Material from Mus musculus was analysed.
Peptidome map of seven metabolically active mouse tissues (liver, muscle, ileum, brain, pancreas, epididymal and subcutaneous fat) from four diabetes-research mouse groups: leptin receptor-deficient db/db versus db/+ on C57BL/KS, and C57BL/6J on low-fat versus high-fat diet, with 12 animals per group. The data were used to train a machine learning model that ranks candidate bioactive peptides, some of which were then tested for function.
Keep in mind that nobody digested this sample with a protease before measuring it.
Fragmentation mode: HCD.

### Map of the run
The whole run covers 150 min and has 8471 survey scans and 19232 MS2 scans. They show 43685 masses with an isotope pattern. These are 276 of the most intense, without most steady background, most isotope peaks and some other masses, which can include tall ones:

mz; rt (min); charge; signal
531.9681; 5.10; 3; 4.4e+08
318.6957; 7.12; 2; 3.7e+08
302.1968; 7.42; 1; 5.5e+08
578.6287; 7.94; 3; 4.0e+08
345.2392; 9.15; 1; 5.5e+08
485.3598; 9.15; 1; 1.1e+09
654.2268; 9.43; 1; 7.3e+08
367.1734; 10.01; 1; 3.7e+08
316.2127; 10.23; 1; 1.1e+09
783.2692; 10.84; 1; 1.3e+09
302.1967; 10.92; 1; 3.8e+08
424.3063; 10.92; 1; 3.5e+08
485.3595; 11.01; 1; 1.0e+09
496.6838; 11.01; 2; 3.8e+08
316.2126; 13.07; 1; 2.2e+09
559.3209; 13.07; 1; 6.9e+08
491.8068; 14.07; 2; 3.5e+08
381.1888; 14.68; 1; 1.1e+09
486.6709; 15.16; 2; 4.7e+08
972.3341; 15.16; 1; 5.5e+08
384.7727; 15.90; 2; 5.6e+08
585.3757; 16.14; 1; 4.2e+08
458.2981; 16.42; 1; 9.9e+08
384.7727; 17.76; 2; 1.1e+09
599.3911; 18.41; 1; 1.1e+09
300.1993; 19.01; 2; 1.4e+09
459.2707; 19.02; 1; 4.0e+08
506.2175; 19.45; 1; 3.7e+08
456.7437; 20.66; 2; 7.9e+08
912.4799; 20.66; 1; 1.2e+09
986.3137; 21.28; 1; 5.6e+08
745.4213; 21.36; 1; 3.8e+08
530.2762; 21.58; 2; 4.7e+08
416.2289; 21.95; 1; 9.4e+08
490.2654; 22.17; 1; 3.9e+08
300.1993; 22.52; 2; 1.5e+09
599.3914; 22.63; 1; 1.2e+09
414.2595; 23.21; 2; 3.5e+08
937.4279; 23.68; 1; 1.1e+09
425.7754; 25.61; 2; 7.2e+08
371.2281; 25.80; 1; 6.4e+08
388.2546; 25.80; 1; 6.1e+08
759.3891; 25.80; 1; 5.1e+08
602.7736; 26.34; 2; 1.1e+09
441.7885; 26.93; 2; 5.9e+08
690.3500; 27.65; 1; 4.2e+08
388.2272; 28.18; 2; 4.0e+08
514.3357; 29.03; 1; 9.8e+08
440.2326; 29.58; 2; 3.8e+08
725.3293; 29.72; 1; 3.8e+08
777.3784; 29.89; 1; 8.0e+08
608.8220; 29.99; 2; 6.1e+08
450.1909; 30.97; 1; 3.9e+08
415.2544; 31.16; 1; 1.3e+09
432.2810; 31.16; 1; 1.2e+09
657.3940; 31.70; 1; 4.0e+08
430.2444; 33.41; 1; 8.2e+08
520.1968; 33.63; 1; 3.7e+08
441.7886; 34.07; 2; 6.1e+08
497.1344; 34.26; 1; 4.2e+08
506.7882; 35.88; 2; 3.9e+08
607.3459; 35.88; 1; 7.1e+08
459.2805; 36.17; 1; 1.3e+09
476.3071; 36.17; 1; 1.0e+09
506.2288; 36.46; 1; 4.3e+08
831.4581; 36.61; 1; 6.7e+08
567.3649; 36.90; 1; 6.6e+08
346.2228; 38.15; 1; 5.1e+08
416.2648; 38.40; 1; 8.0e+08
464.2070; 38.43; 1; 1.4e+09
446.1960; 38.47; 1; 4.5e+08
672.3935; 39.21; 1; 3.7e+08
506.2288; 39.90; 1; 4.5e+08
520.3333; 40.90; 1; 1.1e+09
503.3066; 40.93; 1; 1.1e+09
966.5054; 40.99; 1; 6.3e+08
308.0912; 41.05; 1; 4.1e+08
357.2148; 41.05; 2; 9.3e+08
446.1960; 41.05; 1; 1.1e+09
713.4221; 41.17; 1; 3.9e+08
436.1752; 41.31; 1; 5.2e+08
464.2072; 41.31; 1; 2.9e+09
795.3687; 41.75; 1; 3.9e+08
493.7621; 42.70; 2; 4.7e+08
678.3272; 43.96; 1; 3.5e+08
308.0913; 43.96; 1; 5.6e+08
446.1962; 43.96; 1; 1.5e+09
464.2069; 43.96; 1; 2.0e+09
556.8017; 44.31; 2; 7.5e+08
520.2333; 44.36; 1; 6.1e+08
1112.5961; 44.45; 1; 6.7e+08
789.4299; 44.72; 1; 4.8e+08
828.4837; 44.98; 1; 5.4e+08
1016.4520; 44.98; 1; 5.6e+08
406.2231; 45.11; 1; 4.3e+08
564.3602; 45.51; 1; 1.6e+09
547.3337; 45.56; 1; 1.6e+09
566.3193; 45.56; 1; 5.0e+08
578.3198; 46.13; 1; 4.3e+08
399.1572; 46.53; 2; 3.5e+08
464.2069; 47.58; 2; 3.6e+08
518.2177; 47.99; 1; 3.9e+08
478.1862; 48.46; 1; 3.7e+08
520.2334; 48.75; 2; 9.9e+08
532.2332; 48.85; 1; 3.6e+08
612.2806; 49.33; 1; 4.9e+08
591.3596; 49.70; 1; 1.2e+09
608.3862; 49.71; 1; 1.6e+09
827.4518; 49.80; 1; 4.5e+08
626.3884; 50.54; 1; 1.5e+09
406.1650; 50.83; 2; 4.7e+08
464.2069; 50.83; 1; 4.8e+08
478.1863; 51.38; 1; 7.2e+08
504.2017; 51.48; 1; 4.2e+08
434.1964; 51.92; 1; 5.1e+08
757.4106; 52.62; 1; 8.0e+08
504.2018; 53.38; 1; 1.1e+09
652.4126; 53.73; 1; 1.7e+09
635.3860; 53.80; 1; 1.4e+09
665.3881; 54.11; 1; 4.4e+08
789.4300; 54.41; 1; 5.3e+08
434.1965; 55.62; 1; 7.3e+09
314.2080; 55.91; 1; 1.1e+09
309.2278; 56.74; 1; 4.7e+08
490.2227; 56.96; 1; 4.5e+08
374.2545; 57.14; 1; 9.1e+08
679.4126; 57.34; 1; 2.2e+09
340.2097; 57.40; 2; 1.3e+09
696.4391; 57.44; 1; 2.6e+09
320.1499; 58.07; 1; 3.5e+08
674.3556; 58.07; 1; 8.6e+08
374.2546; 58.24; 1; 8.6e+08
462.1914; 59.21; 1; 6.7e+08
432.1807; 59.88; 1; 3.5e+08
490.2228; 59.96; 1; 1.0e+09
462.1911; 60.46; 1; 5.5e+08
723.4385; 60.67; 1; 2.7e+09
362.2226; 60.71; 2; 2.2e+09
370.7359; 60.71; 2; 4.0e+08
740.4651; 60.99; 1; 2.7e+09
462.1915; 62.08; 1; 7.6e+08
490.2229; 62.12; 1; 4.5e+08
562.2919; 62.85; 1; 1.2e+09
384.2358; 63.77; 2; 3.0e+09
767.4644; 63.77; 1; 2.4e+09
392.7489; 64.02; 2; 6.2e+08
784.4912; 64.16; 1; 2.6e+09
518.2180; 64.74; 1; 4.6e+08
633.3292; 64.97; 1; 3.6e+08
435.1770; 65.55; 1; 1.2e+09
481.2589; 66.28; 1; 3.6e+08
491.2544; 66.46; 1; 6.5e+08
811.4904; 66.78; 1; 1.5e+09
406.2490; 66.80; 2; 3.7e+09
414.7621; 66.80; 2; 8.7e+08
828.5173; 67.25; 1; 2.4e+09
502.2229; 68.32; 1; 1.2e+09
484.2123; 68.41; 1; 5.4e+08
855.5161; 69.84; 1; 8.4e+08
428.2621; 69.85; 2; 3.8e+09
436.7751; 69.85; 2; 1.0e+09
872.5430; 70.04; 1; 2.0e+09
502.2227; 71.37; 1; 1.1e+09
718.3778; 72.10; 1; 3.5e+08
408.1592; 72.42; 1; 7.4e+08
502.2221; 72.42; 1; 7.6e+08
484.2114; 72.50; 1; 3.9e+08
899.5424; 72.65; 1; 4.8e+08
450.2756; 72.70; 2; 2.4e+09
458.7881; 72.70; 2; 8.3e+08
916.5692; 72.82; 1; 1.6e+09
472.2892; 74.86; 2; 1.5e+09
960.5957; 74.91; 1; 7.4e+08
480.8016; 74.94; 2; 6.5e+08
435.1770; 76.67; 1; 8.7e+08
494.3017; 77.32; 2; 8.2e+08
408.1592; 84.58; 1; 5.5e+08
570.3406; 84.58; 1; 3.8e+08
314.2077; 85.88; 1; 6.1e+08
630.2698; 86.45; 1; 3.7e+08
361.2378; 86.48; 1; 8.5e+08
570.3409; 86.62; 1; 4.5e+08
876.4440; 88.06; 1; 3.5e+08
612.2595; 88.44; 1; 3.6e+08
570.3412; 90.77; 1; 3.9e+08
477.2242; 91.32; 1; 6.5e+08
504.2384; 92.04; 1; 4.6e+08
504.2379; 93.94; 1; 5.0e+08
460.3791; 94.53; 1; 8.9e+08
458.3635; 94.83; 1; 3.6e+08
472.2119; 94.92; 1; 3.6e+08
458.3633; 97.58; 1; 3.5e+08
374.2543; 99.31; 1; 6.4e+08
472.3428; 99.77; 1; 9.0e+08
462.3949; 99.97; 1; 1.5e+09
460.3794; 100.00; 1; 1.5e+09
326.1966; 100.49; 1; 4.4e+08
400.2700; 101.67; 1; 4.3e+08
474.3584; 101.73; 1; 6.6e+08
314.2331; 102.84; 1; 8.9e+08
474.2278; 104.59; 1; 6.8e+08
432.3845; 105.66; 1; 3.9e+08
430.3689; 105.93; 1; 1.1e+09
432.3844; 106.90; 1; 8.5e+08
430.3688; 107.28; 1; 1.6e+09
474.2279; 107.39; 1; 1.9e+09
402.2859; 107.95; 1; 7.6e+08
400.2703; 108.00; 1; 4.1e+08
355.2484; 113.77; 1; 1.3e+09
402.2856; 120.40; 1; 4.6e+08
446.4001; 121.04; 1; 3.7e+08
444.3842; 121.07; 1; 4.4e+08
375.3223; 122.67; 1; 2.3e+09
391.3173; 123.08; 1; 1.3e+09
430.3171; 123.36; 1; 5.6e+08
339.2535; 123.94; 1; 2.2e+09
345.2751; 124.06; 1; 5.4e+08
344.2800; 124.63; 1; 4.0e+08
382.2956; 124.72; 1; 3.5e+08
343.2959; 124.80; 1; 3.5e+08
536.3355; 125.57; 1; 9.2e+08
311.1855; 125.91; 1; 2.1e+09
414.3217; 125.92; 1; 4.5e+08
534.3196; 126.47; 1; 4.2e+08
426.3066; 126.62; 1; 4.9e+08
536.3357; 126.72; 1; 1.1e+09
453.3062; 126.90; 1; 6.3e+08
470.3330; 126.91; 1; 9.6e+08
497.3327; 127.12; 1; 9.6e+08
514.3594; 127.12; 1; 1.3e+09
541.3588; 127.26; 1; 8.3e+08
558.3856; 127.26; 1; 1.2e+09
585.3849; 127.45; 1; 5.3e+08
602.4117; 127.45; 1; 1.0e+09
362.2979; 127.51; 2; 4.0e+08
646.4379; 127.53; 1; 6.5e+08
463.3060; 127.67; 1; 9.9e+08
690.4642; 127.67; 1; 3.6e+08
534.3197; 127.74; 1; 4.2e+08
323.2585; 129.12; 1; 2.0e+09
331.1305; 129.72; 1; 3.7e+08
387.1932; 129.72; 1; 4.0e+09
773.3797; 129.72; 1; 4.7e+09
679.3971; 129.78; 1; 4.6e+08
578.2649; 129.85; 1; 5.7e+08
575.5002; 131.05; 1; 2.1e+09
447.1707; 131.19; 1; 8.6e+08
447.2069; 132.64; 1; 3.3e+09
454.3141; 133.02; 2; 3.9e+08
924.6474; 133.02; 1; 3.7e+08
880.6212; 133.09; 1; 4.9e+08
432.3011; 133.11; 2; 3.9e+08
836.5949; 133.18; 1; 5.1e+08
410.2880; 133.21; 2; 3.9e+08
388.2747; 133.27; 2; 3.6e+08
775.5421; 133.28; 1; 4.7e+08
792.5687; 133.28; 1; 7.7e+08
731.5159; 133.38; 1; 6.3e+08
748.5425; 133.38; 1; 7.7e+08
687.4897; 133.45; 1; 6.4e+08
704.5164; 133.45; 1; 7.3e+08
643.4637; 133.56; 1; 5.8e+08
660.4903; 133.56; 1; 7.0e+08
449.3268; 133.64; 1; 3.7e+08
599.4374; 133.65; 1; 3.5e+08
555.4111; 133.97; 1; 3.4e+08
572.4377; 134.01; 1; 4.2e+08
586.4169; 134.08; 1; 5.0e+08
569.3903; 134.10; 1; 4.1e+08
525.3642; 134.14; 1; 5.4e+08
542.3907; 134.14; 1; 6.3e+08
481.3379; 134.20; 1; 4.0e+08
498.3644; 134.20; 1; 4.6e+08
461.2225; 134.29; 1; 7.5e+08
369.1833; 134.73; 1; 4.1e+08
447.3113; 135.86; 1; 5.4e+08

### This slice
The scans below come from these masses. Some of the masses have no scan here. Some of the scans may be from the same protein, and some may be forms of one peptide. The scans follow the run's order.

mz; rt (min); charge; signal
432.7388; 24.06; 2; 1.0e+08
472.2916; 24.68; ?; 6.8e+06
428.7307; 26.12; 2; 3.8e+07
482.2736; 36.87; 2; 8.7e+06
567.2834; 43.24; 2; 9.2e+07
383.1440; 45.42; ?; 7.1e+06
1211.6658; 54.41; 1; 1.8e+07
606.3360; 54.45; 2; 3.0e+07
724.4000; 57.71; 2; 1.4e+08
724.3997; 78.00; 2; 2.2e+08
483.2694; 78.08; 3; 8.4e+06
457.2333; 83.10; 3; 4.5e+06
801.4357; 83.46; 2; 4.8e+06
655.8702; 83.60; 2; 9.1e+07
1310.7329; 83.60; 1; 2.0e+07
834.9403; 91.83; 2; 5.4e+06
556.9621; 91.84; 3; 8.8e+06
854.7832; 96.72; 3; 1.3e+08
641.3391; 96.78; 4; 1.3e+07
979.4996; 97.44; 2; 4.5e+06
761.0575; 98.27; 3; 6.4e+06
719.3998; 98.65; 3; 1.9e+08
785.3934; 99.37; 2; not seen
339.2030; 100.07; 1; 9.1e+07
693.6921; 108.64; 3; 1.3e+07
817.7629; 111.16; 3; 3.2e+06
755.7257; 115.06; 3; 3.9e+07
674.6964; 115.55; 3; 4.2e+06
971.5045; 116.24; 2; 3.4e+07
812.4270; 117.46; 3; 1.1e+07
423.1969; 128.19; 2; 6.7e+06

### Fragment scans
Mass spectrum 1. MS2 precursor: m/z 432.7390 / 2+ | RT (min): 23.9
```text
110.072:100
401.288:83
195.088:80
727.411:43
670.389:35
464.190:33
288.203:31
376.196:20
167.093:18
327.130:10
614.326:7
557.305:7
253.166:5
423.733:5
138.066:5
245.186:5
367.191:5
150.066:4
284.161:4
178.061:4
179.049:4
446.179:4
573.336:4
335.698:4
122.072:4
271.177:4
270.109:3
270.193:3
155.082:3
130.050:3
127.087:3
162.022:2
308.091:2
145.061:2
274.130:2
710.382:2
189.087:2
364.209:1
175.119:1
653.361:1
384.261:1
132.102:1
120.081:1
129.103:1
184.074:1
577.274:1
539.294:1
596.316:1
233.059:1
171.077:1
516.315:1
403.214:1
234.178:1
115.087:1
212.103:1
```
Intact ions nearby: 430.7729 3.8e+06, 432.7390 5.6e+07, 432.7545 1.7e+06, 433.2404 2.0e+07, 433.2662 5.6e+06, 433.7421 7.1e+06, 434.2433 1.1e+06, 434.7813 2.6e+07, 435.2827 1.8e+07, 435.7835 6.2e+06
Peak labels: imm(H) 110.072; y3 401.288; b2 195.088; y7 727.411; y6 670.389; b5 464.190; y2 288.203; a2 167.093; int(GPGD) 327.130; parent-H2O^2 423.733; b7^2 367.191; b5-H2O 446.179; y5 573.336; y6^2 335.698; y2-NH3 271.177; int(PGD) 270.109; y2-H2O 270.193; int(GP) 155.082; int(GP-CO) 127.087; b3-H2O 274.130; y7-NH3 710.382; y7^2 364.209; y6-NH3 653.361; y3-NH3 384.261; y1 132.102; b6 577.274; int(PGDIR) 539.294; y4 516.315; int(GPG) 212.103
Assignment: HGPGDIRL (0.99)

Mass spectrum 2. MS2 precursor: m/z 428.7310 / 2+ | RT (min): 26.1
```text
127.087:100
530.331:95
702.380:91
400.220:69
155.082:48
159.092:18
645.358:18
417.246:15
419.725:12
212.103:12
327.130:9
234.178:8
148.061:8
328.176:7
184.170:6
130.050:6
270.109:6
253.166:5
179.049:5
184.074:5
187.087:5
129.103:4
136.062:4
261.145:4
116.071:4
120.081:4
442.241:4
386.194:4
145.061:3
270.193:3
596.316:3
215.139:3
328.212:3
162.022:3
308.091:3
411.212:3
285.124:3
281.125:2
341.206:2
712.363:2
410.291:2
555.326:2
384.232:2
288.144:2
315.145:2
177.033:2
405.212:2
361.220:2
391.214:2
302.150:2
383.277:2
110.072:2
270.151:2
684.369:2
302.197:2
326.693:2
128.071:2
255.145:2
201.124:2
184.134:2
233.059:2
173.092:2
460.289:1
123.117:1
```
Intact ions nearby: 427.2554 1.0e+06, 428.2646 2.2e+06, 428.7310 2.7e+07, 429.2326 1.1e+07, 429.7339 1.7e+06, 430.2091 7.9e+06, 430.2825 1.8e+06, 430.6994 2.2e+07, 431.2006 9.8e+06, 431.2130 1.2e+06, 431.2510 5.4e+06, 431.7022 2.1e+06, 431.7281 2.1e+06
Peak labels: a2 127.087; y4 530.331; y6 702.380; y7^2 400.220; b2 155.082; y5 645.358; y3 417.246; parent-H2O^2 419.725; b3 212.103; b4 327.130; y1 148.061; y1-H2O 130.050; int(PGD) 270.109; y2 261.145; int(GDIR) 442.241; int(IR) 270.193; b6 596.316; y7-H2O^2 391.214; int(IRL) 383.277; y6-H2O 684.369
Assignment: GPGDIRLE (0.99)

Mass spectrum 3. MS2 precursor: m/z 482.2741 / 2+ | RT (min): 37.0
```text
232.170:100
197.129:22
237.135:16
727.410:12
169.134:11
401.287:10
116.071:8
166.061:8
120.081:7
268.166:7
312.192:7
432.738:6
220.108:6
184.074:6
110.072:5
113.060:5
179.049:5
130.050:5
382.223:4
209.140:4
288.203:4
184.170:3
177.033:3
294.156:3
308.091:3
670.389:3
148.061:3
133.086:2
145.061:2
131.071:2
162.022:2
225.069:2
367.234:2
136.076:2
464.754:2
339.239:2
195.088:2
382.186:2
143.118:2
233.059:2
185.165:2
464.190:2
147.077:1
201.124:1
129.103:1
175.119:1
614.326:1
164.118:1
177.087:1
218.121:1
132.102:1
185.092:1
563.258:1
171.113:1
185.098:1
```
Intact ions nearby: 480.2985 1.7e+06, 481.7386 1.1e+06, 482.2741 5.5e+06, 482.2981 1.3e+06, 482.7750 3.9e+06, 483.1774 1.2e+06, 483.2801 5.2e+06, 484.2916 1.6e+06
Compared with scan 1, this peptide measures about 99.07 Da heavier. Recurring here: that scan's y1, y2, y3, y6 and y7. Moved by the same mass: scan 1's b2 to 294.156 (b3 here), b5 to 563.258 (b6 here).
Peak labels: b2 237.135; y7 727.410; y3 401.287; y8^2 432.738; imm(H) 110.072; a2 209.140; y2 288.203; b3 294.156; y6 670.389; y1 132.102; b6 563.258
Assignment: VHGPGDIRL (0.99)

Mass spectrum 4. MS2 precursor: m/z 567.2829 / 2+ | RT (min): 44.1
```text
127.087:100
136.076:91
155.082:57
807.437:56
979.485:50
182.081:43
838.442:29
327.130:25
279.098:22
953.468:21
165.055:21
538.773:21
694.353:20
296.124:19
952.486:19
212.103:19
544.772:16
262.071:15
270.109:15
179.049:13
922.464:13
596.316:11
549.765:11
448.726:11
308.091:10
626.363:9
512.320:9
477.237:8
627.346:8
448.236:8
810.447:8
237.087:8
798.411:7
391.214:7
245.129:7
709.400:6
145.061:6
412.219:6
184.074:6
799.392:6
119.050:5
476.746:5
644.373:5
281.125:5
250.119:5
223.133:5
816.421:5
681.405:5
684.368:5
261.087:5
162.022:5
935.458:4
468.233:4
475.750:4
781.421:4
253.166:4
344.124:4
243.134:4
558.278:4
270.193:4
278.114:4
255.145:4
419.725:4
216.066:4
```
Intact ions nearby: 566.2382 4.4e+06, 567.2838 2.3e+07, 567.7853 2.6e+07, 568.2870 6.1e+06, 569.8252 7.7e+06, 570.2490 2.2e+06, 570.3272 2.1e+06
Compared with scan 2, the neutral mass is about 277.10 Da heavier. Shared peaks include that scan's b2, b3, b4 and b6. Moved by the same mass, divided by the ion's charge: that scan's y3 to 694.353 (y5 here), y4 to 807.437 (y6 here), y5 to 922.464 (y7 here), y6 to 979.485 (y8 here), y7^2 to 538.773 (y9^2 here).
Peak labels: a2 127.087; imm(Y) 136.076; b2 155.082; y6 807.437; y8 979.485; y1 182.081; b8 838.442; b4 327.130; y2-NH3 279.098; y9^2 538.773; y5 694.353; y2 296.124; b9 952.486; b3 212.103; int(PGD) 270.109; y7 922.464; b6 596.316; int(IRLE) 512.320; a8 810.447; b7 709.400; b9^2 476.746; a7 681.405; b9-NH3 935.458; b9-NH3^2 468.233; int(LE) 243.134; parent-H2O^2 558.278; int(IR) 270.193; y2-H2O 278.114; b8^2 419.725
Assignment: GPGDIRLENY (0.99)

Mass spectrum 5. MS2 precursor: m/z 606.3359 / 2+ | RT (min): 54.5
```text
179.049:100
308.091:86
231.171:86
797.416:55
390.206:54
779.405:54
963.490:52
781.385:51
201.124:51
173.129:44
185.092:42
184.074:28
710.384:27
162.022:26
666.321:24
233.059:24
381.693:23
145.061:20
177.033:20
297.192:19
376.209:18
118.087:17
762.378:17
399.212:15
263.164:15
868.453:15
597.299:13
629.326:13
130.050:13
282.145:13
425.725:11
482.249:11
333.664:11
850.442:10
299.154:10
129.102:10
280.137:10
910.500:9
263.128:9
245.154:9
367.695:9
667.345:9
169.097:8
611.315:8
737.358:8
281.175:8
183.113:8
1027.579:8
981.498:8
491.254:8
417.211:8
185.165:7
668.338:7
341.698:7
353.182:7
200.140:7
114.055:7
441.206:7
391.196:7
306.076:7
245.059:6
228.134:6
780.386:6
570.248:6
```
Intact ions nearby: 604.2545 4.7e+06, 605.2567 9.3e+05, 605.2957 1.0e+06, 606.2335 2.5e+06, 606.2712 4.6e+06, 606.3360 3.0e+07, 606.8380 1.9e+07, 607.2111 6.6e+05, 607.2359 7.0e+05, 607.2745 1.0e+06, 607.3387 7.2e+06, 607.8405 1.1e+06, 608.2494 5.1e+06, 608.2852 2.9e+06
Peak labels: y2 231.171; b10-H2O 963.490; b8 781.385; b2 185.092; int(PAK) 297.192; y1 118.087; int(PAKGEN) 597.299; b3 282.145; b10-H2O^2 482.249; b7 667.345; y10 1027.579; b10 981.498; b10^2 491.254; b4 353.182; b1 114.055; b8^2 391.196
Assignment: (ac)-AAPAKGENLSLV (0.99)

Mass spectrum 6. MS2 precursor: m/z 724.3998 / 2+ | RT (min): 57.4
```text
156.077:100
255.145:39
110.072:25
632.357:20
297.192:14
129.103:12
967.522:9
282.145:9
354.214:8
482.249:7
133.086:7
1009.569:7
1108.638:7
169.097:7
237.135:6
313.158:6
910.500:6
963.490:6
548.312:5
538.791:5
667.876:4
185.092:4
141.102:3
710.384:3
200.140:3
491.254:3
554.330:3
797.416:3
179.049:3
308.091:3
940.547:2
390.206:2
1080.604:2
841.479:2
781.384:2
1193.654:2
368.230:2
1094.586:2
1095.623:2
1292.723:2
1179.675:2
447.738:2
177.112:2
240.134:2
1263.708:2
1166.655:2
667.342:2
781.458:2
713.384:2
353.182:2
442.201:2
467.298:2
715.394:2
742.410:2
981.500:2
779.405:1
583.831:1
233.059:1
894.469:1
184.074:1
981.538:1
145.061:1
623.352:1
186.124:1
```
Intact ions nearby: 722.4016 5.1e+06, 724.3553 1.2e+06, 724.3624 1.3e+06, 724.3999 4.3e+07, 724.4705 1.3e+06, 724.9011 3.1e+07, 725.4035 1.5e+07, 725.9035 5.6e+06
Against scan 5, the neutral mass is about 236.13 Da heavier. The peaks in common include that scan's b2, b3, b4, b7, b8, b10 and b10^2. Shifted by that mass: that scan's y1 to 354.214 (y3 here), y2 to 467.298 (y4 here), y10 to 1263.708 (y12 here).
Peak labels: y1 156.077; y2 255.145; imm(H) 110.072; y12^2 632.357; int(PAK) 297.192; y9 967.522; b3 282.145; y3 354.214; b10-H2O^2 482.249; int(AP) 169.097; y2-H2O 237.135; y8 910.500; b10-H2O 963.490; y10^2 548.312; b11-H2O^2 538.791; y13^2 667.876; b2 185.092; int(AP-CO) 141.102; int(AK) 200.140; b10^2 491.254; y5 554.330; b8 781.384; b12 1193.654; int(APAK) 368.230; b11 1094.586; y10 1095.623; b13 1292.723; b9^2 447.738; int(APA) 240.134; y12 1263.708; y11 1166.655; b7 667.342; y7 781.458; b4 353.182; y4 467.298; parent-H2O^2 715.394; b10 981.500; y11^2 583.831; b9 894.469; y12-H2O^2 623.352; int(KG) 186.124
Assignment: (ac)-AAPAKGENLSLVVH (0.99)

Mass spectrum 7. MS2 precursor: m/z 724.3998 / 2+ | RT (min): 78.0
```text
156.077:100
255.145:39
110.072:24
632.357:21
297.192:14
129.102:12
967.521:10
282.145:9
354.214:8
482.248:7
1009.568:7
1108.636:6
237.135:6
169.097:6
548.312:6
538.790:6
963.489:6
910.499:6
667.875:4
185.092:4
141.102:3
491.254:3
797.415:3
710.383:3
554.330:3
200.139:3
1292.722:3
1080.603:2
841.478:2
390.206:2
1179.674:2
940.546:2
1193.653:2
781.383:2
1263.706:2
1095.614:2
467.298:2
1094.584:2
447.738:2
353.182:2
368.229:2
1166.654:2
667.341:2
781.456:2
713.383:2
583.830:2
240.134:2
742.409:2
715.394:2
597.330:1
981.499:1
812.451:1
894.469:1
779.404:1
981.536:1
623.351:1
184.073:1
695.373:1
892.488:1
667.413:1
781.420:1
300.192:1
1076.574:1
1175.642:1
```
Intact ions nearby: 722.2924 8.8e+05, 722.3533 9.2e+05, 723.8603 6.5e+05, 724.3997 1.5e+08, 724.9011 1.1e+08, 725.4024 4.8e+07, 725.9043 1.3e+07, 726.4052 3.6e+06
The same precursor as scan 6, but 21 min later. Shared peaks include scan 6's y9, y10, y10^2, y11, y11^2, y12, y12^2 and y13^2.
Peak labels: y1 156.077; y2 255.145; imm(H) 110.072; y12^2 632.357; int(PAK) 297.192; y9 967.521; b3 282.145; y3 354.214; b10-H2O^2 482.248; y2-H2O 237.135; int(AP) 169.097; y10^2 548.312; b11-H2O^2 538.790; b10-H2O 963.489; y8 910.499; y13^2 667.875; b2 185.092; int(AP-CO) 141.102; b10^2 491.254; y5 554.330; int(AK) 200.139; b13 1292.722; b12 1193.653; b8 781.383; y12 1263.706; y10 1095.614; y4 467.298; b11 1094.584; b9^2 447.738; b4 353.182; int(APAK) 368.229; y11 1166.654; b7 667.341; y7 781.456; y11^2 583.830; int(APA) 240.134; parent-H2O^2 715.394; b12^2 597.330; b10 981.499; b9 894.469; y12-H2O^2 623.351; y8-H2O 892.488; y6 667.413; int(SLV) 300.192; b11-H2O 1076.574; b12-H2O 1175.642
Assignment: (ac)-AAPAKGENLSLVVH (0.99)

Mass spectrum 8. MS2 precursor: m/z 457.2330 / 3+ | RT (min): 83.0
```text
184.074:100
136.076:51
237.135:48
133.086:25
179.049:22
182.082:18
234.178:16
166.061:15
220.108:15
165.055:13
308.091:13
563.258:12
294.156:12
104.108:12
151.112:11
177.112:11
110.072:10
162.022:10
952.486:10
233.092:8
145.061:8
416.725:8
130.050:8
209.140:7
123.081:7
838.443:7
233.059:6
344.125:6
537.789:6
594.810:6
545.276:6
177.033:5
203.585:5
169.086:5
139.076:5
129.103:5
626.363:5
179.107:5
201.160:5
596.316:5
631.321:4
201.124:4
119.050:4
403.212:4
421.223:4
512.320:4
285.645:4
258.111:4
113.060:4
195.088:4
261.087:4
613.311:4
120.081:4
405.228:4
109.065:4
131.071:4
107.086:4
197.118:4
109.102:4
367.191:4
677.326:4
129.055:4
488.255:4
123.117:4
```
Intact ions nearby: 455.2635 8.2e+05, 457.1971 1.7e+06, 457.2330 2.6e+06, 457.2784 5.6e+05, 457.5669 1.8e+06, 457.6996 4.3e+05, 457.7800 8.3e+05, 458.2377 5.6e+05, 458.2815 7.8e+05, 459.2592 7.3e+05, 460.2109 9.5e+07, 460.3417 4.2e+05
Against scan 4, this peptide measures about 236.13 Da heavier. Recurring here: that scan's y1. Moved by the same mass, divided by the ion's charge: that scan's b4 to 563.258 (b6 here), b8^2 to 537.789 (b10^2 here), b9^2 to 594.810 (b11^2 here).
Peak labels: imm(Y) 136.076; b2 237.135; y1 182.082; b6 563.258; b3 294.156; imm(H) 110.072; b8^2 416.725; a2 209.140; b10^2 537.789; b11^2 594.810; int(IRLE) 512.320; y5-NH3 677.326
Assignment: VHGPGDIRLENY (0.99)

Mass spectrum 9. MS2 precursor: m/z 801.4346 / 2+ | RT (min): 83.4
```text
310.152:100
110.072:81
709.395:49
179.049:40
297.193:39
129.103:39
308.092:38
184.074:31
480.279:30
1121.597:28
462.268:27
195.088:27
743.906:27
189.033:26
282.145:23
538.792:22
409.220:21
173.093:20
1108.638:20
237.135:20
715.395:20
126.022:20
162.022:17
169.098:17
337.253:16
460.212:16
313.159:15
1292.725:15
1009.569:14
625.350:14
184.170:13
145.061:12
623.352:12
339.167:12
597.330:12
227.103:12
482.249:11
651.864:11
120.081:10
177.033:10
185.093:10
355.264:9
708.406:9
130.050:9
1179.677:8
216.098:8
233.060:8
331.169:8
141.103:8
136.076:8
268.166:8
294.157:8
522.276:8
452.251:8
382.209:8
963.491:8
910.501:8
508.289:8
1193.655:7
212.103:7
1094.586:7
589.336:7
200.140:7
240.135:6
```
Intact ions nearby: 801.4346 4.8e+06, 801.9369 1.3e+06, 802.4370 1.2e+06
Relative to scan 6, this peptide measures about 154.07 Da heavier. Recurring here: scan 6's b2, b3, b11, b12 and b13. Moved by the same mass: scan 6's y1 to 310.152 (y3 here), y2 to 409.220 (y4 here), y3 to 508.289 (y5 here), y5 to 708.406 (y7 here), y9 to 1121.597 (y11 here).
Peak labels: y3 310.152; imm(H) 110.072; y14^2 709.395; int(PAK) 297.193; y11 1121.597; int(HG) 195.088; b15^2 743.906; b3 282.145; b11-H2O^2 538.792; y4 409.220; y2 173.093; int(VH) 237.135; b14^2 715.395; int(AP) 169.098; b13 1292.725; y12^2 625.350; b12^2 597.330; b10-H2O^2 482.249; y13-H2O^2 651.864; b2 185.093; y7 708.406; int(AP-CO) 141.103; int(VHG) 294.157; b10-H2O 963.491; y5 508.289; b12 1193.655; b11 1094.586; int(AK) 200.140; int(APA) 240.135
Assignment: (ac)-AAPAKGENLSLVVHGP (0.99)

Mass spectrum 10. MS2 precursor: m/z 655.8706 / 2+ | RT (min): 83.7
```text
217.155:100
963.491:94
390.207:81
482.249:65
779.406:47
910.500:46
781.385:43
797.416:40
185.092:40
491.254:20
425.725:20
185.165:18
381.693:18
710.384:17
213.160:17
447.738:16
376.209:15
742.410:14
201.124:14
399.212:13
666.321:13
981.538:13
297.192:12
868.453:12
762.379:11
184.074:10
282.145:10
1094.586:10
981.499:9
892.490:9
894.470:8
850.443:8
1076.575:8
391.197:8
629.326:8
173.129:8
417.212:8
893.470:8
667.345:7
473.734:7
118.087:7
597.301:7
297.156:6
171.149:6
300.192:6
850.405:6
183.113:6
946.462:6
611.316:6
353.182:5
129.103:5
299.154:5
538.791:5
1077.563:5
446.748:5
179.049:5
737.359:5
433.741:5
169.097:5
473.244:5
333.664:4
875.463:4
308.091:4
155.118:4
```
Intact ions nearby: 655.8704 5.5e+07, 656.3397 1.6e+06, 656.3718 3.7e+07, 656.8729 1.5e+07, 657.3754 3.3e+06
Against scan 5, this peptide measures about 99.07 Da heavier. Shared peaks include scan 5's b3, b4, b7, b8, b8^2, b10, b10^2 and y1.
Peak labels: y2 217.155; b10-H2O 963.491; b10-H2O^2 482.249; b8 781.385; b2 185.092; b10^2 491.254; int(LV-CO) 185.165; int(LV) 213.160; b9^2 447.738; int(LS) 201.124; int(PAK) 297.192; b3 282.145; b11 1094.586; b10 981.499; b9 894.470; b11-H2O 1076.575; b8^2 391.197; int(LS-CO) 173.129; b7 667.345; y1 118.087; int(PAKGEN) 597.301; int(SLV) 300.192; int(LS-H2O) 183.113; b4 353.182; b11-H2O^2 538.791; b11-NH3 1077.563; int(AP) 169.097
Assignment: (ac)-AAPAKGENLSLVV (0.99)

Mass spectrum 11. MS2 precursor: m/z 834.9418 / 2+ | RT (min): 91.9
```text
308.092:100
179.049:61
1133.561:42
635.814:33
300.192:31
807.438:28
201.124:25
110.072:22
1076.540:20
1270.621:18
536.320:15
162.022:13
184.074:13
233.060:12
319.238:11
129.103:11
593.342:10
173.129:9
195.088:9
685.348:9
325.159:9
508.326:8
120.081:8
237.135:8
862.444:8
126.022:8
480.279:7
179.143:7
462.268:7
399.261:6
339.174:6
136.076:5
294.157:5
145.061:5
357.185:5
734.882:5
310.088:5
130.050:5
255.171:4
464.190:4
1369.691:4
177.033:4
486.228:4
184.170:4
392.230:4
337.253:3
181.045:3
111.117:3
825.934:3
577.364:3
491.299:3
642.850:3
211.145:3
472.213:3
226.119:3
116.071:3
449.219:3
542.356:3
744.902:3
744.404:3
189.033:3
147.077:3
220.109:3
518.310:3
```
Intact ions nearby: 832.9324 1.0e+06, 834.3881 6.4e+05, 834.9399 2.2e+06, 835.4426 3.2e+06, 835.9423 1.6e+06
Compared with scan 8, the neutral mass is about 299.19 Da heavier. Shifted by that mass, divided by the ion's charge: scan 8's b2 to 536.320 (b5 here), b3 to 593.342 (b6 here), b6 to 862.444 (b9 here), b11^2 to 744.404 (b14^2 here).
Peak labels: y10 1133.561; y11^2 635.814; b3 300.192; y6 807.438; b2 201.124; imm(H) 110.072; y9 1076.540; y11 1270.621; b5 536.320; b6 593.342; a2 173.129; int(HG) 195.088; y12^2 685.348; a5 508.326; int(VH) 237.135; b9 862.444; b4 399.261; imm(Y) 136.076; int(VHG) 294.157; y13^2 734.882; y12 1369.691; parent-H2O^2 825.934; b14^2 isotope 744.902; b14^2 744.404; b5-H2O 518.310
Assignment: SLVVHGPGDIRLENY (0.99)

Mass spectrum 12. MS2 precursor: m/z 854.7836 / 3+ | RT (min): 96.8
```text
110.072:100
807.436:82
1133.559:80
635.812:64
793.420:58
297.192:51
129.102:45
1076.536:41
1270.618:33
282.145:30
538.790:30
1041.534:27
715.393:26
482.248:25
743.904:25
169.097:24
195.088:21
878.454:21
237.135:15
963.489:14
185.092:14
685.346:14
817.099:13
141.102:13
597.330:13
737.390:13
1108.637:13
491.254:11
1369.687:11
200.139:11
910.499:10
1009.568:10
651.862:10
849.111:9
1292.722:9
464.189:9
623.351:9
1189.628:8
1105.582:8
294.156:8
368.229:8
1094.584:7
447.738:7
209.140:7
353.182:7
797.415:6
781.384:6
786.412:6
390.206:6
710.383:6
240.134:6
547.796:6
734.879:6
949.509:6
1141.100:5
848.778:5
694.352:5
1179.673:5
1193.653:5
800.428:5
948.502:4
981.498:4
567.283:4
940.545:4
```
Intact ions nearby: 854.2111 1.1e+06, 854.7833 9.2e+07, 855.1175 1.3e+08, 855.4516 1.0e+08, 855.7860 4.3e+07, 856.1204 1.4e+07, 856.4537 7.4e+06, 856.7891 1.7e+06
Relative to scan 9, the neutral mass is about 960.47 Da heavier. Recurring here: that scan's b2, b3, b11, b12, b12^2, b13, b14^2 and b15^2. Moved by the same mass, divided by the ion's charge: that scan's y2 to 1133.559 (y10 here), y3 to 1270.618 (y11 here), y4 to 1369.687 (y12 here), y12^2 to 1105.582 (y20^2 here), y14^2 to 1189.628 (y22^2 here).
Peak labels: imm(H) 110.072; y6 807.436; y10 1133.559; y11^2 635.812; y22^3 793.420; int(PAK) 297.192; y9 1076.536; y11 1270.618; b3 282.145; b11-H2O^2 538.790; y19^2 1041.534; b14^2 715.393; b10-H2O^2 482.248; b15^2 743.904; int(AP) 169.097; int(HG) 195.088; b18^2 878.454; int(VH) 237.135; b10-H2O 963.489; b2 185.092; y12^2 685.346; y23^3 817.099; int(AP-CO) 141.102; b12^2 597.330; b10^2 491.254; y12 1369.687; int(AK) 200.139; parent-NH3^3 849.111; b13 1292.722; y22^2 1189.628; y20^2 1105.582; int(VHG) 294.156; int(APAK) 368.229; b11 1094.584; b9^2 447.738; int(VH-CO) 209.140; b4 353.182; b8 781.384; int(APA) 240.134; b11^2 547.796; y13^2 734.879; y21^2 1141.100; parent-H2O^3 848.778; y5 694.352; b12 1193.653; y17^2 948.502; b10 981.498; y10^2 567.283
Assignment: (ac)-AAPAKGENLSLVVHGPGDIRLENY (0.99)

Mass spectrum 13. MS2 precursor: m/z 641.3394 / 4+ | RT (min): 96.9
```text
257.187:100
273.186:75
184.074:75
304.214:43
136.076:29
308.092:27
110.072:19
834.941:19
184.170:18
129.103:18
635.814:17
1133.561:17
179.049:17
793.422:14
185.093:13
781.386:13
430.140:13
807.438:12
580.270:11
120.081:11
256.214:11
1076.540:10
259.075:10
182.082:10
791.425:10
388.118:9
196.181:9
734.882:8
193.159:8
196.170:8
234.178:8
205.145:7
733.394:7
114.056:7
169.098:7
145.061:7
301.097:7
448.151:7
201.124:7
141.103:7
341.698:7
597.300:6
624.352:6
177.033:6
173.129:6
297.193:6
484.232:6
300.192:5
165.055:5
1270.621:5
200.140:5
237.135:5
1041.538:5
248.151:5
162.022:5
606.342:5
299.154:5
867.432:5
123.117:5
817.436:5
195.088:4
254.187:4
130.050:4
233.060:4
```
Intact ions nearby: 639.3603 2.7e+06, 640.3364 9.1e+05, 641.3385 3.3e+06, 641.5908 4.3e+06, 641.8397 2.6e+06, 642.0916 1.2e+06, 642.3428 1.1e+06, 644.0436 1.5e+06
The same neutral mass as scan 12, at another charge and at about the same time. Shared peaks include scan 12's y6, y9, y10, y11, y11^2, y13^2, y19^2 and y22^3.
Peak labels: imm(Y) 136.076; imm(H) 110.072; y15^2 834.941; y11^2 635.814; y10 1133.561; y22^3 793.422; b2 185.093; b8 781.386; y6 807.438; y9 1076.540; y1 182.082; y14^2 791.425; y13^2 734.882; b1 114.056; int(PAKGEN) 597.300; int(PAK) 297.193; int(SLV) 300.192; y11 1270.621; y19^2 1041.538
Assignment: (ac)-AAPAKGENLSLVVHGPGDIRLENY (0.99)

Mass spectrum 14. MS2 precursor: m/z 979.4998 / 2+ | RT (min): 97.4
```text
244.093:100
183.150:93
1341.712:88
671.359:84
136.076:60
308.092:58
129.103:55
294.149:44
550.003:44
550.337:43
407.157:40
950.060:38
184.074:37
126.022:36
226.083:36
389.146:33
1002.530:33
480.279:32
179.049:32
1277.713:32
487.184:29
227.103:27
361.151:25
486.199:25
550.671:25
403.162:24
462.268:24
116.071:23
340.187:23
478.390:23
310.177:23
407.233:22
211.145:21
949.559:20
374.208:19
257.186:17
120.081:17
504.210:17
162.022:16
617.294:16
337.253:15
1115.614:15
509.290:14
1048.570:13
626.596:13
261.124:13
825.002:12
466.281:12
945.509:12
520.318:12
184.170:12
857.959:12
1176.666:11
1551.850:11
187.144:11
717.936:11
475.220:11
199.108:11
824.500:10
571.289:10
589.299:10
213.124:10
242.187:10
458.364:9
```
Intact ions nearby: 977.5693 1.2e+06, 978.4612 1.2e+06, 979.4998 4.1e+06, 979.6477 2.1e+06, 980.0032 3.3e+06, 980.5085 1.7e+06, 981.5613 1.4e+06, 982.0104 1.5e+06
Peak labels: b2 244.093; y12 1341.712; y12^2 671.359; imm(Y) 136.076; y2 294.149; b3 407.157; b2-H2O 226.083; b3-H2O 389.146; y9 1002.530; y12-CH4SO 1277.713; b4-NH3 487.184; b4-H2O 486.199; int(IPE) 340.187; y3 407.233; int(YPI) 374.208; b4 504.210; b5 617.294; y10 1115.614; y8 945.509; y4 520.318; y15^2 857.959; y14 1551.850; a5 589.299
Assignment: ENYPIPELGPNDVLLKM(ox) (0.99)

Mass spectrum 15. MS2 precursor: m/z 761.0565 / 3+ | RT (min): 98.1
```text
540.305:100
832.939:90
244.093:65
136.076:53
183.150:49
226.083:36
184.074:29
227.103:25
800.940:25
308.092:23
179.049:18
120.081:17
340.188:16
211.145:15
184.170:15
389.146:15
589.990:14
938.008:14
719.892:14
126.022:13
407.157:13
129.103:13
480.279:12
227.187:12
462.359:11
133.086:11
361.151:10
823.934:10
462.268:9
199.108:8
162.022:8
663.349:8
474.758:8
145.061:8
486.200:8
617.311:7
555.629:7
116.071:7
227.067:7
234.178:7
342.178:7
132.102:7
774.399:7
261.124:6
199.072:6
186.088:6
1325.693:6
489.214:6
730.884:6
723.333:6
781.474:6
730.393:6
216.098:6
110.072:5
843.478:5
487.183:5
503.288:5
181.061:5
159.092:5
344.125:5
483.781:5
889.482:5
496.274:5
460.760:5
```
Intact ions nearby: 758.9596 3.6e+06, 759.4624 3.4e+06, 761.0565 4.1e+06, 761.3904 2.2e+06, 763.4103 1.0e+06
Against scan 14, this peptide measures about 323.16 Da heavier. Recurring here: that scan's b2 and b3. Shifted by that mass, divided by the ion's charge: that scan's y2 to 617.311 (y5 here), y3 to 730.393 (y6 here), y4 to 843.478 (y7 here), y9 to 1325.693 (y12 here), y12^2 to 832.939 (y15^2 here).
Peak labels: y15^2 832.939; b2 244.093; imm(Y) 136.076; int(PI-CO) 183.150; b2-H2O 226.083; int(PE) 227.103; y15-CH4SO^2 800.940; int(IPE) 340.188; int(PI) 211.145; b3-H2O 389.146; y17^2 938.008; y13^2 719.892; b3 407.157; y15-H2O^2 823.934; int(PE-CO) 199.108; y12^2 663.349; b4-H2O 486.200; y5 617.311; b2-NH3 227.067; y3 342.178; int(YP) 261.124; y12 1325.693; y4 489.214; y6 730.393; a2 216.098; imm(H) 110.072; y7 843.478; b4-NH3 487.183; y16^2 889.482
Assignment: ENYPIPELGPNDVLLKM(ox)HSV (0.99)

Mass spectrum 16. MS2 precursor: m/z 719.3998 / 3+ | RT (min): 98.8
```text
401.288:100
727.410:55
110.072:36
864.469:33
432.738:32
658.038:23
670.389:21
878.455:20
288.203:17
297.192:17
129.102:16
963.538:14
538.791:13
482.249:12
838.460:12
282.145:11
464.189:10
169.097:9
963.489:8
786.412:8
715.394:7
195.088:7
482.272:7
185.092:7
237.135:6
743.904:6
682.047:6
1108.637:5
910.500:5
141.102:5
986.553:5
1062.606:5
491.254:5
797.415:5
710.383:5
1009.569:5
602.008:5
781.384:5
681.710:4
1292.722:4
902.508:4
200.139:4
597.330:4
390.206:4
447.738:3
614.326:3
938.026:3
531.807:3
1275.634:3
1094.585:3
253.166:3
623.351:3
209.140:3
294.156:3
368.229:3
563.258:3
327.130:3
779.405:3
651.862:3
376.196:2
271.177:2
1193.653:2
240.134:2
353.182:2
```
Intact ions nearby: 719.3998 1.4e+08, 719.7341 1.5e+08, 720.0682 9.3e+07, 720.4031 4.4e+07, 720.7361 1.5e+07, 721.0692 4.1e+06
Against scan 13, the neutral mass is about 406.15 Da lighter. Shared peaks include that scan's b2 and b8. Shifted by that mass, divided by the ion's charge: scan 13's y6 to 401.288 (y3 here), y9 to 670.389 (y6 here), y10 to 727.410 (y7 here), y11 to 864.469 (y8 here), y11^2 to 432.738 (y8^2 here).
Peak labels: y3 401.288; y7 727.410; imm(H) 110.072; y8 864.469; y8^2 432.738; y19^3 658.038; y6 670.389; b18^2 878.455; y2 288.203; int(PAK) 297.192; y9 963.538; b11-H2O^2 538.791; b10-H2O^2 482.249; y16^2 838.460; b3 282.145; int(AP) 169.097; b10-H2O 963.489; b14^2 715.394; int(HG) 195.088; y9^2 482.272; b2 185.092; int(VH) 237.135; b15^2 743.904; int(AP-CO) 141.102; y19^2 986.553; y10 1062.606; b10^2 491.254; y7-NH3 710.383; b8 781.384; b13 1292.722; y17^2 902.508; int(AK) 200.139; b12^2 597.330; b9^2 447.738; y18^2 938.026; y10^2 531.807; b11 1094.585; y12-NH3^2 623.351; int(VH-CO) 209.140; int(VHG) 294.156; int(APAK) 368.229; int(GPGD) 327.130; y2-NH3 271.177; b12 1193.653; int(APA) 240.134; b4 353.182
Assignment: (ac)-AAPAKGENLSLVVHGPGDIRL (0.99)

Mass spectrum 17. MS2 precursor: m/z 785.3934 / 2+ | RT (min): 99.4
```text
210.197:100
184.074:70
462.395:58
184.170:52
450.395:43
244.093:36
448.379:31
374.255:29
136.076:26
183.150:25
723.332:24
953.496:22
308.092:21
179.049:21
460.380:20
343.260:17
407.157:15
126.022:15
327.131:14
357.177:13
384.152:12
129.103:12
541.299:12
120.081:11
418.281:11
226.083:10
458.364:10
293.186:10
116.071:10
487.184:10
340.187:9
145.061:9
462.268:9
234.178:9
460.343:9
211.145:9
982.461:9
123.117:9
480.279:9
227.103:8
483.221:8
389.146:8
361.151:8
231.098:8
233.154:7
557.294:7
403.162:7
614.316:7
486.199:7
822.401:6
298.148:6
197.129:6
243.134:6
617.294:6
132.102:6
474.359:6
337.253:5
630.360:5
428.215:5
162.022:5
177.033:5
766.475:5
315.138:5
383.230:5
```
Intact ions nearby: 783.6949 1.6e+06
Against scan 14, this peptide measures about 388.21 Da lighter. Shared peaks include that scan's b2, b3 and b5. Moved by the same mass: that scan's y4 to 132.102 (y1 here), y8 to 557.294 (y5 here), y9 to 614.316 (y6 here), y12 to 953.496 (y9 here).
Peak labels: b2 244.093; imm(Y) 136.076; y9 953.496; b3 407.157; b2-H2O 226.083; b4-NH3 487.184; b3-H2O 389.146; y5 557.294; y6 614.316; b4-H2O 486.199; b5 617.294; y1 132.102
Assignment: ENYPIPELGPNDVL (0.90)

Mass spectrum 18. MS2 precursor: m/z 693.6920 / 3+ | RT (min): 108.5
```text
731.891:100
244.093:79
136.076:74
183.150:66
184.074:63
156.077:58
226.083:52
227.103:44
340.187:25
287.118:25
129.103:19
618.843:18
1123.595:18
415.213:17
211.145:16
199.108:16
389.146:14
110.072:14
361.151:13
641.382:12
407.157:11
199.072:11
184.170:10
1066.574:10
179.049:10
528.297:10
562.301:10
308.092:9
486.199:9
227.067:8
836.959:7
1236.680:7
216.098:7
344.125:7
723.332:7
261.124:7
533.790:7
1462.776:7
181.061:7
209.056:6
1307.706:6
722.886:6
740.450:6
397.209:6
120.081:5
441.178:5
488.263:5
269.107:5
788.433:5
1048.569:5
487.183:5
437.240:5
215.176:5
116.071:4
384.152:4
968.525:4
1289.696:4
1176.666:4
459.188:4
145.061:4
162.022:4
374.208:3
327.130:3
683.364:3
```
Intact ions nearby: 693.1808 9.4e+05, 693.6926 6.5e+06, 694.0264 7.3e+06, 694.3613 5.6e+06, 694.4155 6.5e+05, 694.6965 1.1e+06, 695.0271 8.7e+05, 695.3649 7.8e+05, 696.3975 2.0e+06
Relative to scan 17, the neutral mass is about 509.28 Da heavier. Recurring here: that scan's b2 and b3. Shifted by that mass: scan 17's y1 to 641.382 (y5 here), y5 to 1066.574 (y9 here), y6 to 1123.595 (y10 here), y9 to 1462.776 (y13 here).
Peak labels: y13^2 731.891; b2 244.093; imm(Y) 136.076; int(PI-CO) 183.150; y1 156.077; b2-H2O 226.083; int(PE) 227.103; int(IPE) 340.187; y2 287.118; y11^2 618.843; y10 1123.595; y3 415.213; int(PI) 211.145; int(PE-CO) 199.108; b3-H2O 389.146; imm(H) 110.072; y5 641.382; b3 407.157; y9 1066.574; y4 528.297; y10^2 562.301; b4-H2O 486.199; b2-NH3 227.067; y15^2 836.959; y11 1236.680; a2 216.098; int(YP) 261.124; y9^2 533.790; y13 1462.776; y13-H2O^2 722.886; y6 740.450; int(PELG) 397.209; y2-H2O 269.107; y14^2 788.433; y9-H2O 1048.569; b4-NH3 487.183; int(PIPE) 437.240; int(GPND) 384.152; int(YPI) 374.208; int(PND) 327.130; y12^2 683.364
Assignment: ENYPIPELGPNDVLLKMH (0.99)

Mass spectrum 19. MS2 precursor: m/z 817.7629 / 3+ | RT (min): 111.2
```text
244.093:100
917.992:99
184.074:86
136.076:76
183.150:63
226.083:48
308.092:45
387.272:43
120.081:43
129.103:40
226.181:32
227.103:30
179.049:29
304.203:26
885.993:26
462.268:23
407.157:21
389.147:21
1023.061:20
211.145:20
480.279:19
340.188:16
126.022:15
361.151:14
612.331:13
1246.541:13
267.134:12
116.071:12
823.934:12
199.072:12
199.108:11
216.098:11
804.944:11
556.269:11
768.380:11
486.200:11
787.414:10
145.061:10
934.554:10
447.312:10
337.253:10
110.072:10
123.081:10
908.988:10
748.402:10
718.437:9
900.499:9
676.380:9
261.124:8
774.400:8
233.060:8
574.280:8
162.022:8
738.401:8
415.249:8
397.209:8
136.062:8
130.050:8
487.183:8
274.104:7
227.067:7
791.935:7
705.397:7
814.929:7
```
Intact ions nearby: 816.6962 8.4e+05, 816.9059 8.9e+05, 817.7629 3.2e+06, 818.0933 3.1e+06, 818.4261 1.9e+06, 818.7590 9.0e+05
Compared with scan 15, the neutral mass is about 170.12 Da heavier. Shared peaks include scan 15's b2 and b3. Shifted by that mass, divided by the ion's charge: that scan's y5 to 787.414 (y7 here), y6 to 900.499 (y8 here), y12^2 to 748.402 (y14^2 here), y13^2 to 804.944 (y15^2 here), y15^2 to 917.992 (y17^2 here).
Peak labels: b2 244.093; y17^2 917.992; imm(Y) 136.076; b2-H2O 226.083; y17-CH4SO^2 885.993; b3 407.157; b3-H2O 389.147; y19^2 1023.061; int(IPE) 340.188; a2 216.098; y15^2 804.944; b4-H2O 486.200; y7 787.414; imm(H) 110.072; y17-H2O^2 908.988; y14^2 748.402; y8 900.499; int(PELG) 397.209; b4-NH3 487.183; b2-NH3 227.067
Assignment: ENYPIPELGPNDVLLKM(ox)HSVGI (0.90)

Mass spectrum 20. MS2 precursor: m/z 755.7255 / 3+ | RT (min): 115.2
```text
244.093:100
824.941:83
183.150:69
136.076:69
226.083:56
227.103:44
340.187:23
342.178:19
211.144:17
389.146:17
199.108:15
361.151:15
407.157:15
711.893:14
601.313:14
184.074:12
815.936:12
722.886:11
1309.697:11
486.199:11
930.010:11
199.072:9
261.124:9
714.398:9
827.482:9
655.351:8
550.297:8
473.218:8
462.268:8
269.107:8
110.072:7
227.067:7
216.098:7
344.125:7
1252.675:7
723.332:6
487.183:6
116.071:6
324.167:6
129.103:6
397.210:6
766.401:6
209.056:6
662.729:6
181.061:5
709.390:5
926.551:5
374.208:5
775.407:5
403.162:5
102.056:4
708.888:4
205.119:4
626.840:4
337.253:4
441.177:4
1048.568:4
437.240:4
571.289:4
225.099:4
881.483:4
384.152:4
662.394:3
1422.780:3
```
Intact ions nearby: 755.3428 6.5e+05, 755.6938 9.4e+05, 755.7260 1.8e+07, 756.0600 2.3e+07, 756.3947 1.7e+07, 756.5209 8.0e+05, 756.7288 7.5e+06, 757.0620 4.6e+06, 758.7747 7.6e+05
Against scan 15, the neutral mass is about 15.99 Da lighter. Shared peaks include that scan's b2, b3 and y3. Shifted by that mass: that scan's y4 to 473.218, y5 to 601.313, y6 to 714.398, y7 to 827.482, y12 to 1309.697.
Peak labels: b2 244.093; y15^2 824.941; int(PI-CO) 183.150; imm(Y) 136.076; b2-H2O 226.083; int(PE) 227.103; int(IPE) 340.187; y3 342.178; int(PI) 211.144; b3-H2O 389.146; int(PE-CO) 199.108; b3 407.157; y13^2 711.893; y5 601.313; y15-H2O^2 815.936; y12 1309.697; b4-H2O 486.199; y17^2 930.010; int(YP) 261.124; y6 714.398; y7 827.482; y12^2 655.351; y4 473.218; int(MH) 269.107; imm(H) 110.072; b2-NH3 227.067; a2 216.098; y11 1252.675; b4-NH3 487.183; y3-H2O 324.167; int(PELG) 397.210; y8 926.551; int(YPI) 374.208; a1 102.056; y2 205.119; y11^2 626.840; int(PIPE) 437.240; int(HS) 225.099; y16^2 881.483; int(GPND) 384.152; y13 1422.780
Assignment: ENYPIPELGPNDVLLKMHSV (0.99)

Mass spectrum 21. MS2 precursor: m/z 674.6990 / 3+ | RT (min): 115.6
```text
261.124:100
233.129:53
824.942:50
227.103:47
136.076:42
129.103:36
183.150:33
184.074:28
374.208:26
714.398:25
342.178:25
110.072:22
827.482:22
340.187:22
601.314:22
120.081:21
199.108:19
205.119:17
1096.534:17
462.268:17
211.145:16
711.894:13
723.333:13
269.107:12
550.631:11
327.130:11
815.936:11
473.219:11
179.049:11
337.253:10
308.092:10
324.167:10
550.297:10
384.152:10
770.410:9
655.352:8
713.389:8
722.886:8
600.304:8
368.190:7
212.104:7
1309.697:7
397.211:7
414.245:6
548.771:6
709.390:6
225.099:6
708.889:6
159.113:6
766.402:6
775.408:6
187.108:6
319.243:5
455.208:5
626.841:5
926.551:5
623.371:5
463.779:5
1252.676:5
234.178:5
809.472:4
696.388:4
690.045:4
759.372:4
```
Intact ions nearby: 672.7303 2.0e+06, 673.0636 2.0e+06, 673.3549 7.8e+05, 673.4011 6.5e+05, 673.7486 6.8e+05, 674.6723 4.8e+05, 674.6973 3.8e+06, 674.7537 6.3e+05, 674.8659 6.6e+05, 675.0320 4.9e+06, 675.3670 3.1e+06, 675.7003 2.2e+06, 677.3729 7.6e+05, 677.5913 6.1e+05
Against scan 20, this peptide measures about 243.08 Da lighter. The peaks in common include scan 20's y7, y8, y11, y11^2, y12, y12^2, y13^2 and y15^2.
Peak labels: b2 261.124; a2 233.129; y15^2 824.942; int(PE) 227.103; imm(Y) 136.076; int(PI-CO) 183.150; b3 374.208; y6 714.398; y3 342.178; imm(H) 110.072; y7 827.482; int(IPE) 340.187; y5 601.314; int(PE-CO) 199.108; y2 205.119; b10 1096.534; int(PI) 211.145; y13^2 711.894; int(MH) 269.107; y15^3 isotope 550.631; int(PND) 327.130; y15-H2O^2 815.936; y4 473.219; y3-H2O 324.167; y15^3 550.297; int(GPND) 384.152; b7 770.410; y12^2 655.352; b6 713.389; b5 600.304; int(PN) 212.104; y12 1309.697; int(PELG) 397.211; y7^2 414.245; int(HS) 225.099; y2-H2O 187.108; y4-H2O 455.208; y11^2 626.841; y8 926.551; y8^2 463.779; y11 1252.676; y7-H2O 809.472; y6-H2O 696.388
Assignment: YPIPELGPNDVLLKMHSV (0.99)

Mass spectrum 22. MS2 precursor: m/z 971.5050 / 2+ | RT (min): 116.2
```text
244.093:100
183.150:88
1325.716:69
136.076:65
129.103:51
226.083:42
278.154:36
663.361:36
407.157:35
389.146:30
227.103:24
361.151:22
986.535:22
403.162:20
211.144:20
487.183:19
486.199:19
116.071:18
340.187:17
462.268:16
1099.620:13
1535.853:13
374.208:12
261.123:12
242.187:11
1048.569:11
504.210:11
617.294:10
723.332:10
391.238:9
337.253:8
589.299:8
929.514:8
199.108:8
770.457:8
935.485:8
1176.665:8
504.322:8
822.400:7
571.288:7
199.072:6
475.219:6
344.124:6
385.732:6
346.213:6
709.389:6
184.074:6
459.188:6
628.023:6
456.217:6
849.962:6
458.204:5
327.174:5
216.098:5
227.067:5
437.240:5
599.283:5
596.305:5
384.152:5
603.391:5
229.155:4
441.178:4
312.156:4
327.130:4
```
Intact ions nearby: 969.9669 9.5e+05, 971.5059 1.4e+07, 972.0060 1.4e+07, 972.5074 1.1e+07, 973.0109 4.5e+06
Compared with scan 14, this peptide measures about 15.99 Da lighter. Shared peaks include that scan's b2, b3, b4 and b5. Moved by the same mass: that scan's y2 to 278.154, y3 to 391.238, y4 to 504.322, y8 to 929.514, y9 to 986.535.
Peak labels: b2 244.093; int(PI-CO) 183.150; y12 1325.716; imm(Y) 136.076; b2-H2O 226.083; y2 278.154; y12^2 663.361; b3 407.157; b3-H2O 389.146; int(PE) 227.103; y9 986.535; int(PI) 211.144; b4-NH3 487.183; b4-H2O 486.199; int(IPE) 340.187; y10 1099.620; y14 1535.853; y3-NH3 374.208; int(YP) 261.123; int(LK) 242.187; b4 504.210; b5 617.294; y3 391.238; a5 589.299; y8 929.514; int(PE-CO) 199.108; y4 504.322; y15^2 849.962; a2 216.098; b2-NH3 227.067; int(PIPE) 437.240; b5-H2O 599.283; int(GPND) 384.152; y5 603.391; int(PND) 327.130
Assignment: ENYPIPELGPNDVLLKM (0.99)

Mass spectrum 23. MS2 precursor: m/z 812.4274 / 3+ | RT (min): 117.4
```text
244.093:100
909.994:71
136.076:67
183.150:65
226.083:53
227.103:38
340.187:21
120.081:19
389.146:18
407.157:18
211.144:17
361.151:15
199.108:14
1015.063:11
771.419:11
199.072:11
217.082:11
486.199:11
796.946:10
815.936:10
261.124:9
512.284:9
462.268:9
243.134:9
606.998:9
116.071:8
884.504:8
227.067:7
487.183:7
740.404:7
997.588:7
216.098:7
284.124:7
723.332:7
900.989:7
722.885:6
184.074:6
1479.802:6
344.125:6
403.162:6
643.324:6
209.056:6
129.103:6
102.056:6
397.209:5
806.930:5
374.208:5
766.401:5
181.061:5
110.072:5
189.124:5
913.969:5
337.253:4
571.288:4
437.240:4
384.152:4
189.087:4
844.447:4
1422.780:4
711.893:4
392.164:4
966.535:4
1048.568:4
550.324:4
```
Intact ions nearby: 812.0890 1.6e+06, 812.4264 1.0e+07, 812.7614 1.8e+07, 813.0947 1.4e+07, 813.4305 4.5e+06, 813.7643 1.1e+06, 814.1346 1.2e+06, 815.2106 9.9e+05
Compared with scan 19, this peptide measures about 16.01 Da lighter. Recurring here: scan 19's b2 and b3. Moved by the same mass, divided by the ion's charge: scan 19's y7 to 771.419, y8 to 884.504, y14^2 to 740.404, y15^2 to 796.946, y17^2 to 909.994.
Peak labels: b2 244.093; y17^2 909.994; imm(Y) 136.076; int(PI-CO) 183.150; b2-H2O 226.083; int(PE) 227.103; int(IPE) 340.187; b3-H2O 389.146; b3 407.157; int(PI) 211.144; int(PE-CO) 199.108; y19^2 1015.063; y7 771.419; b4-H2O 486.199; y15^2 796.946; int(YP) 261.124; y5 512.284; int(EL) 243.134; y8 884.504; b2-NH3 227.067; b4-NH3 487.183; y14^2 740.404; y9 997.588; a2 216.098; y17-H2O^2 900.989; y14 1479.802; y6 643.324; a1 102.056; int(PELG) 397.209; int(YPI) 374.208; imm(H) 110.072; y2 189.124; int(PIPE) 437.240; int(GPND) 384.152; y13 1422.780; y13^2 711.893; y18^2 966.535; int(PIPEL) 550.324
Assignment: ENYPIPELGPNDVLLKMHSVGI (0.99)

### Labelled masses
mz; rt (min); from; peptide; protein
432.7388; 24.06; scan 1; HGPGDIRL; Sord
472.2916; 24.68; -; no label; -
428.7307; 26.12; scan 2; GPGDIRLE; Sord
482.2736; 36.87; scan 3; VHGPGDIRL; Sord
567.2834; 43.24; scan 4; GPGDIRLENY; Sord
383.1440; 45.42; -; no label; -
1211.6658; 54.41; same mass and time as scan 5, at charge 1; (ac)-AAPAKGENLSLV; Sord
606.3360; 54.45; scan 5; (ac)-AAPAKGENLSLV; Sord
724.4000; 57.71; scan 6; (ac)-AAPAKGENLSLVVH; Sord
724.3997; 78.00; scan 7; (ac)-AAPAKGENLSLVVH; Sord
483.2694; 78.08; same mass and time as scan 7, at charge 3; (ac)-AAPAKGENLSLVVH; Sord
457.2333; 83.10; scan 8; VHGPGDIRLENY; Sord
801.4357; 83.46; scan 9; (ac)-AAPAKGENLSLVVHGP; Sord
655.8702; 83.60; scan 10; (ac)-AAPAKGENLSLVV; Sord
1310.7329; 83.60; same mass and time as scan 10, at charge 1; (ac)-AAPAKGENLSLVV; Sord
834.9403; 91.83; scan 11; SLVVHGPGDIRLENY; Sord
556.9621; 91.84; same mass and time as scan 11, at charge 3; SLVVHGPGDIRLENY; Sord
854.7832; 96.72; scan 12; (ac)-AAPAKGENLSLVVHGPGDIRLENY; Sord
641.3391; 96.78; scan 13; (ac)-AAPAKGENLSLVVHGPGDIRLENY; Sord
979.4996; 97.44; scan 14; ENYPIPELGPNDVLLKM(ox); Sord
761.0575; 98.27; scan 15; ENYPIPELGPNDVLLKM(ox)HSV; Sord
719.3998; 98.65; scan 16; (ac)-AAPAKGENLSLVVHGPGDIRL; Sord
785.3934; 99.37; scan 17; ENYPIPELGPNDVL; Sord
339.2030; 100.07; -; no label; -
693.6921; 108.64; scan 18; ENYPIPELGPNDVLLKMH; Sord
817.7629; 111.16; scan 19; ENYPIPELGPNDVLLKM(ox)HSVGI; Sord
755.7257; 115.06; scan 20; ENYPIPELGPNDVLLKMHSV; Sord
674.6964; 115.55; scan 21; YPIPELGPNDVLLKMHSV; Sord
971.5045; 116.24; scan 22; ENYPIPELGPNDVLLKM; Sord
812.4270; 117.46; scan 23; ENYPIPELGPNDVLLKMHSVGI; Sord
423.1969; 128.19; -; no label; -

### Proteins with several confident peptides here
- Scans 1, 2, 3, 4, 5, 6, 7, 8, 9, 10, 11, 12, 13, 14, 15, 16, 17, 18, 19, 20, 21, 22 and 23: 18 peptides of Sorbitol dehydrogenase (Sord, Q64442). These scans cover residues 2-44 of its 357 residues.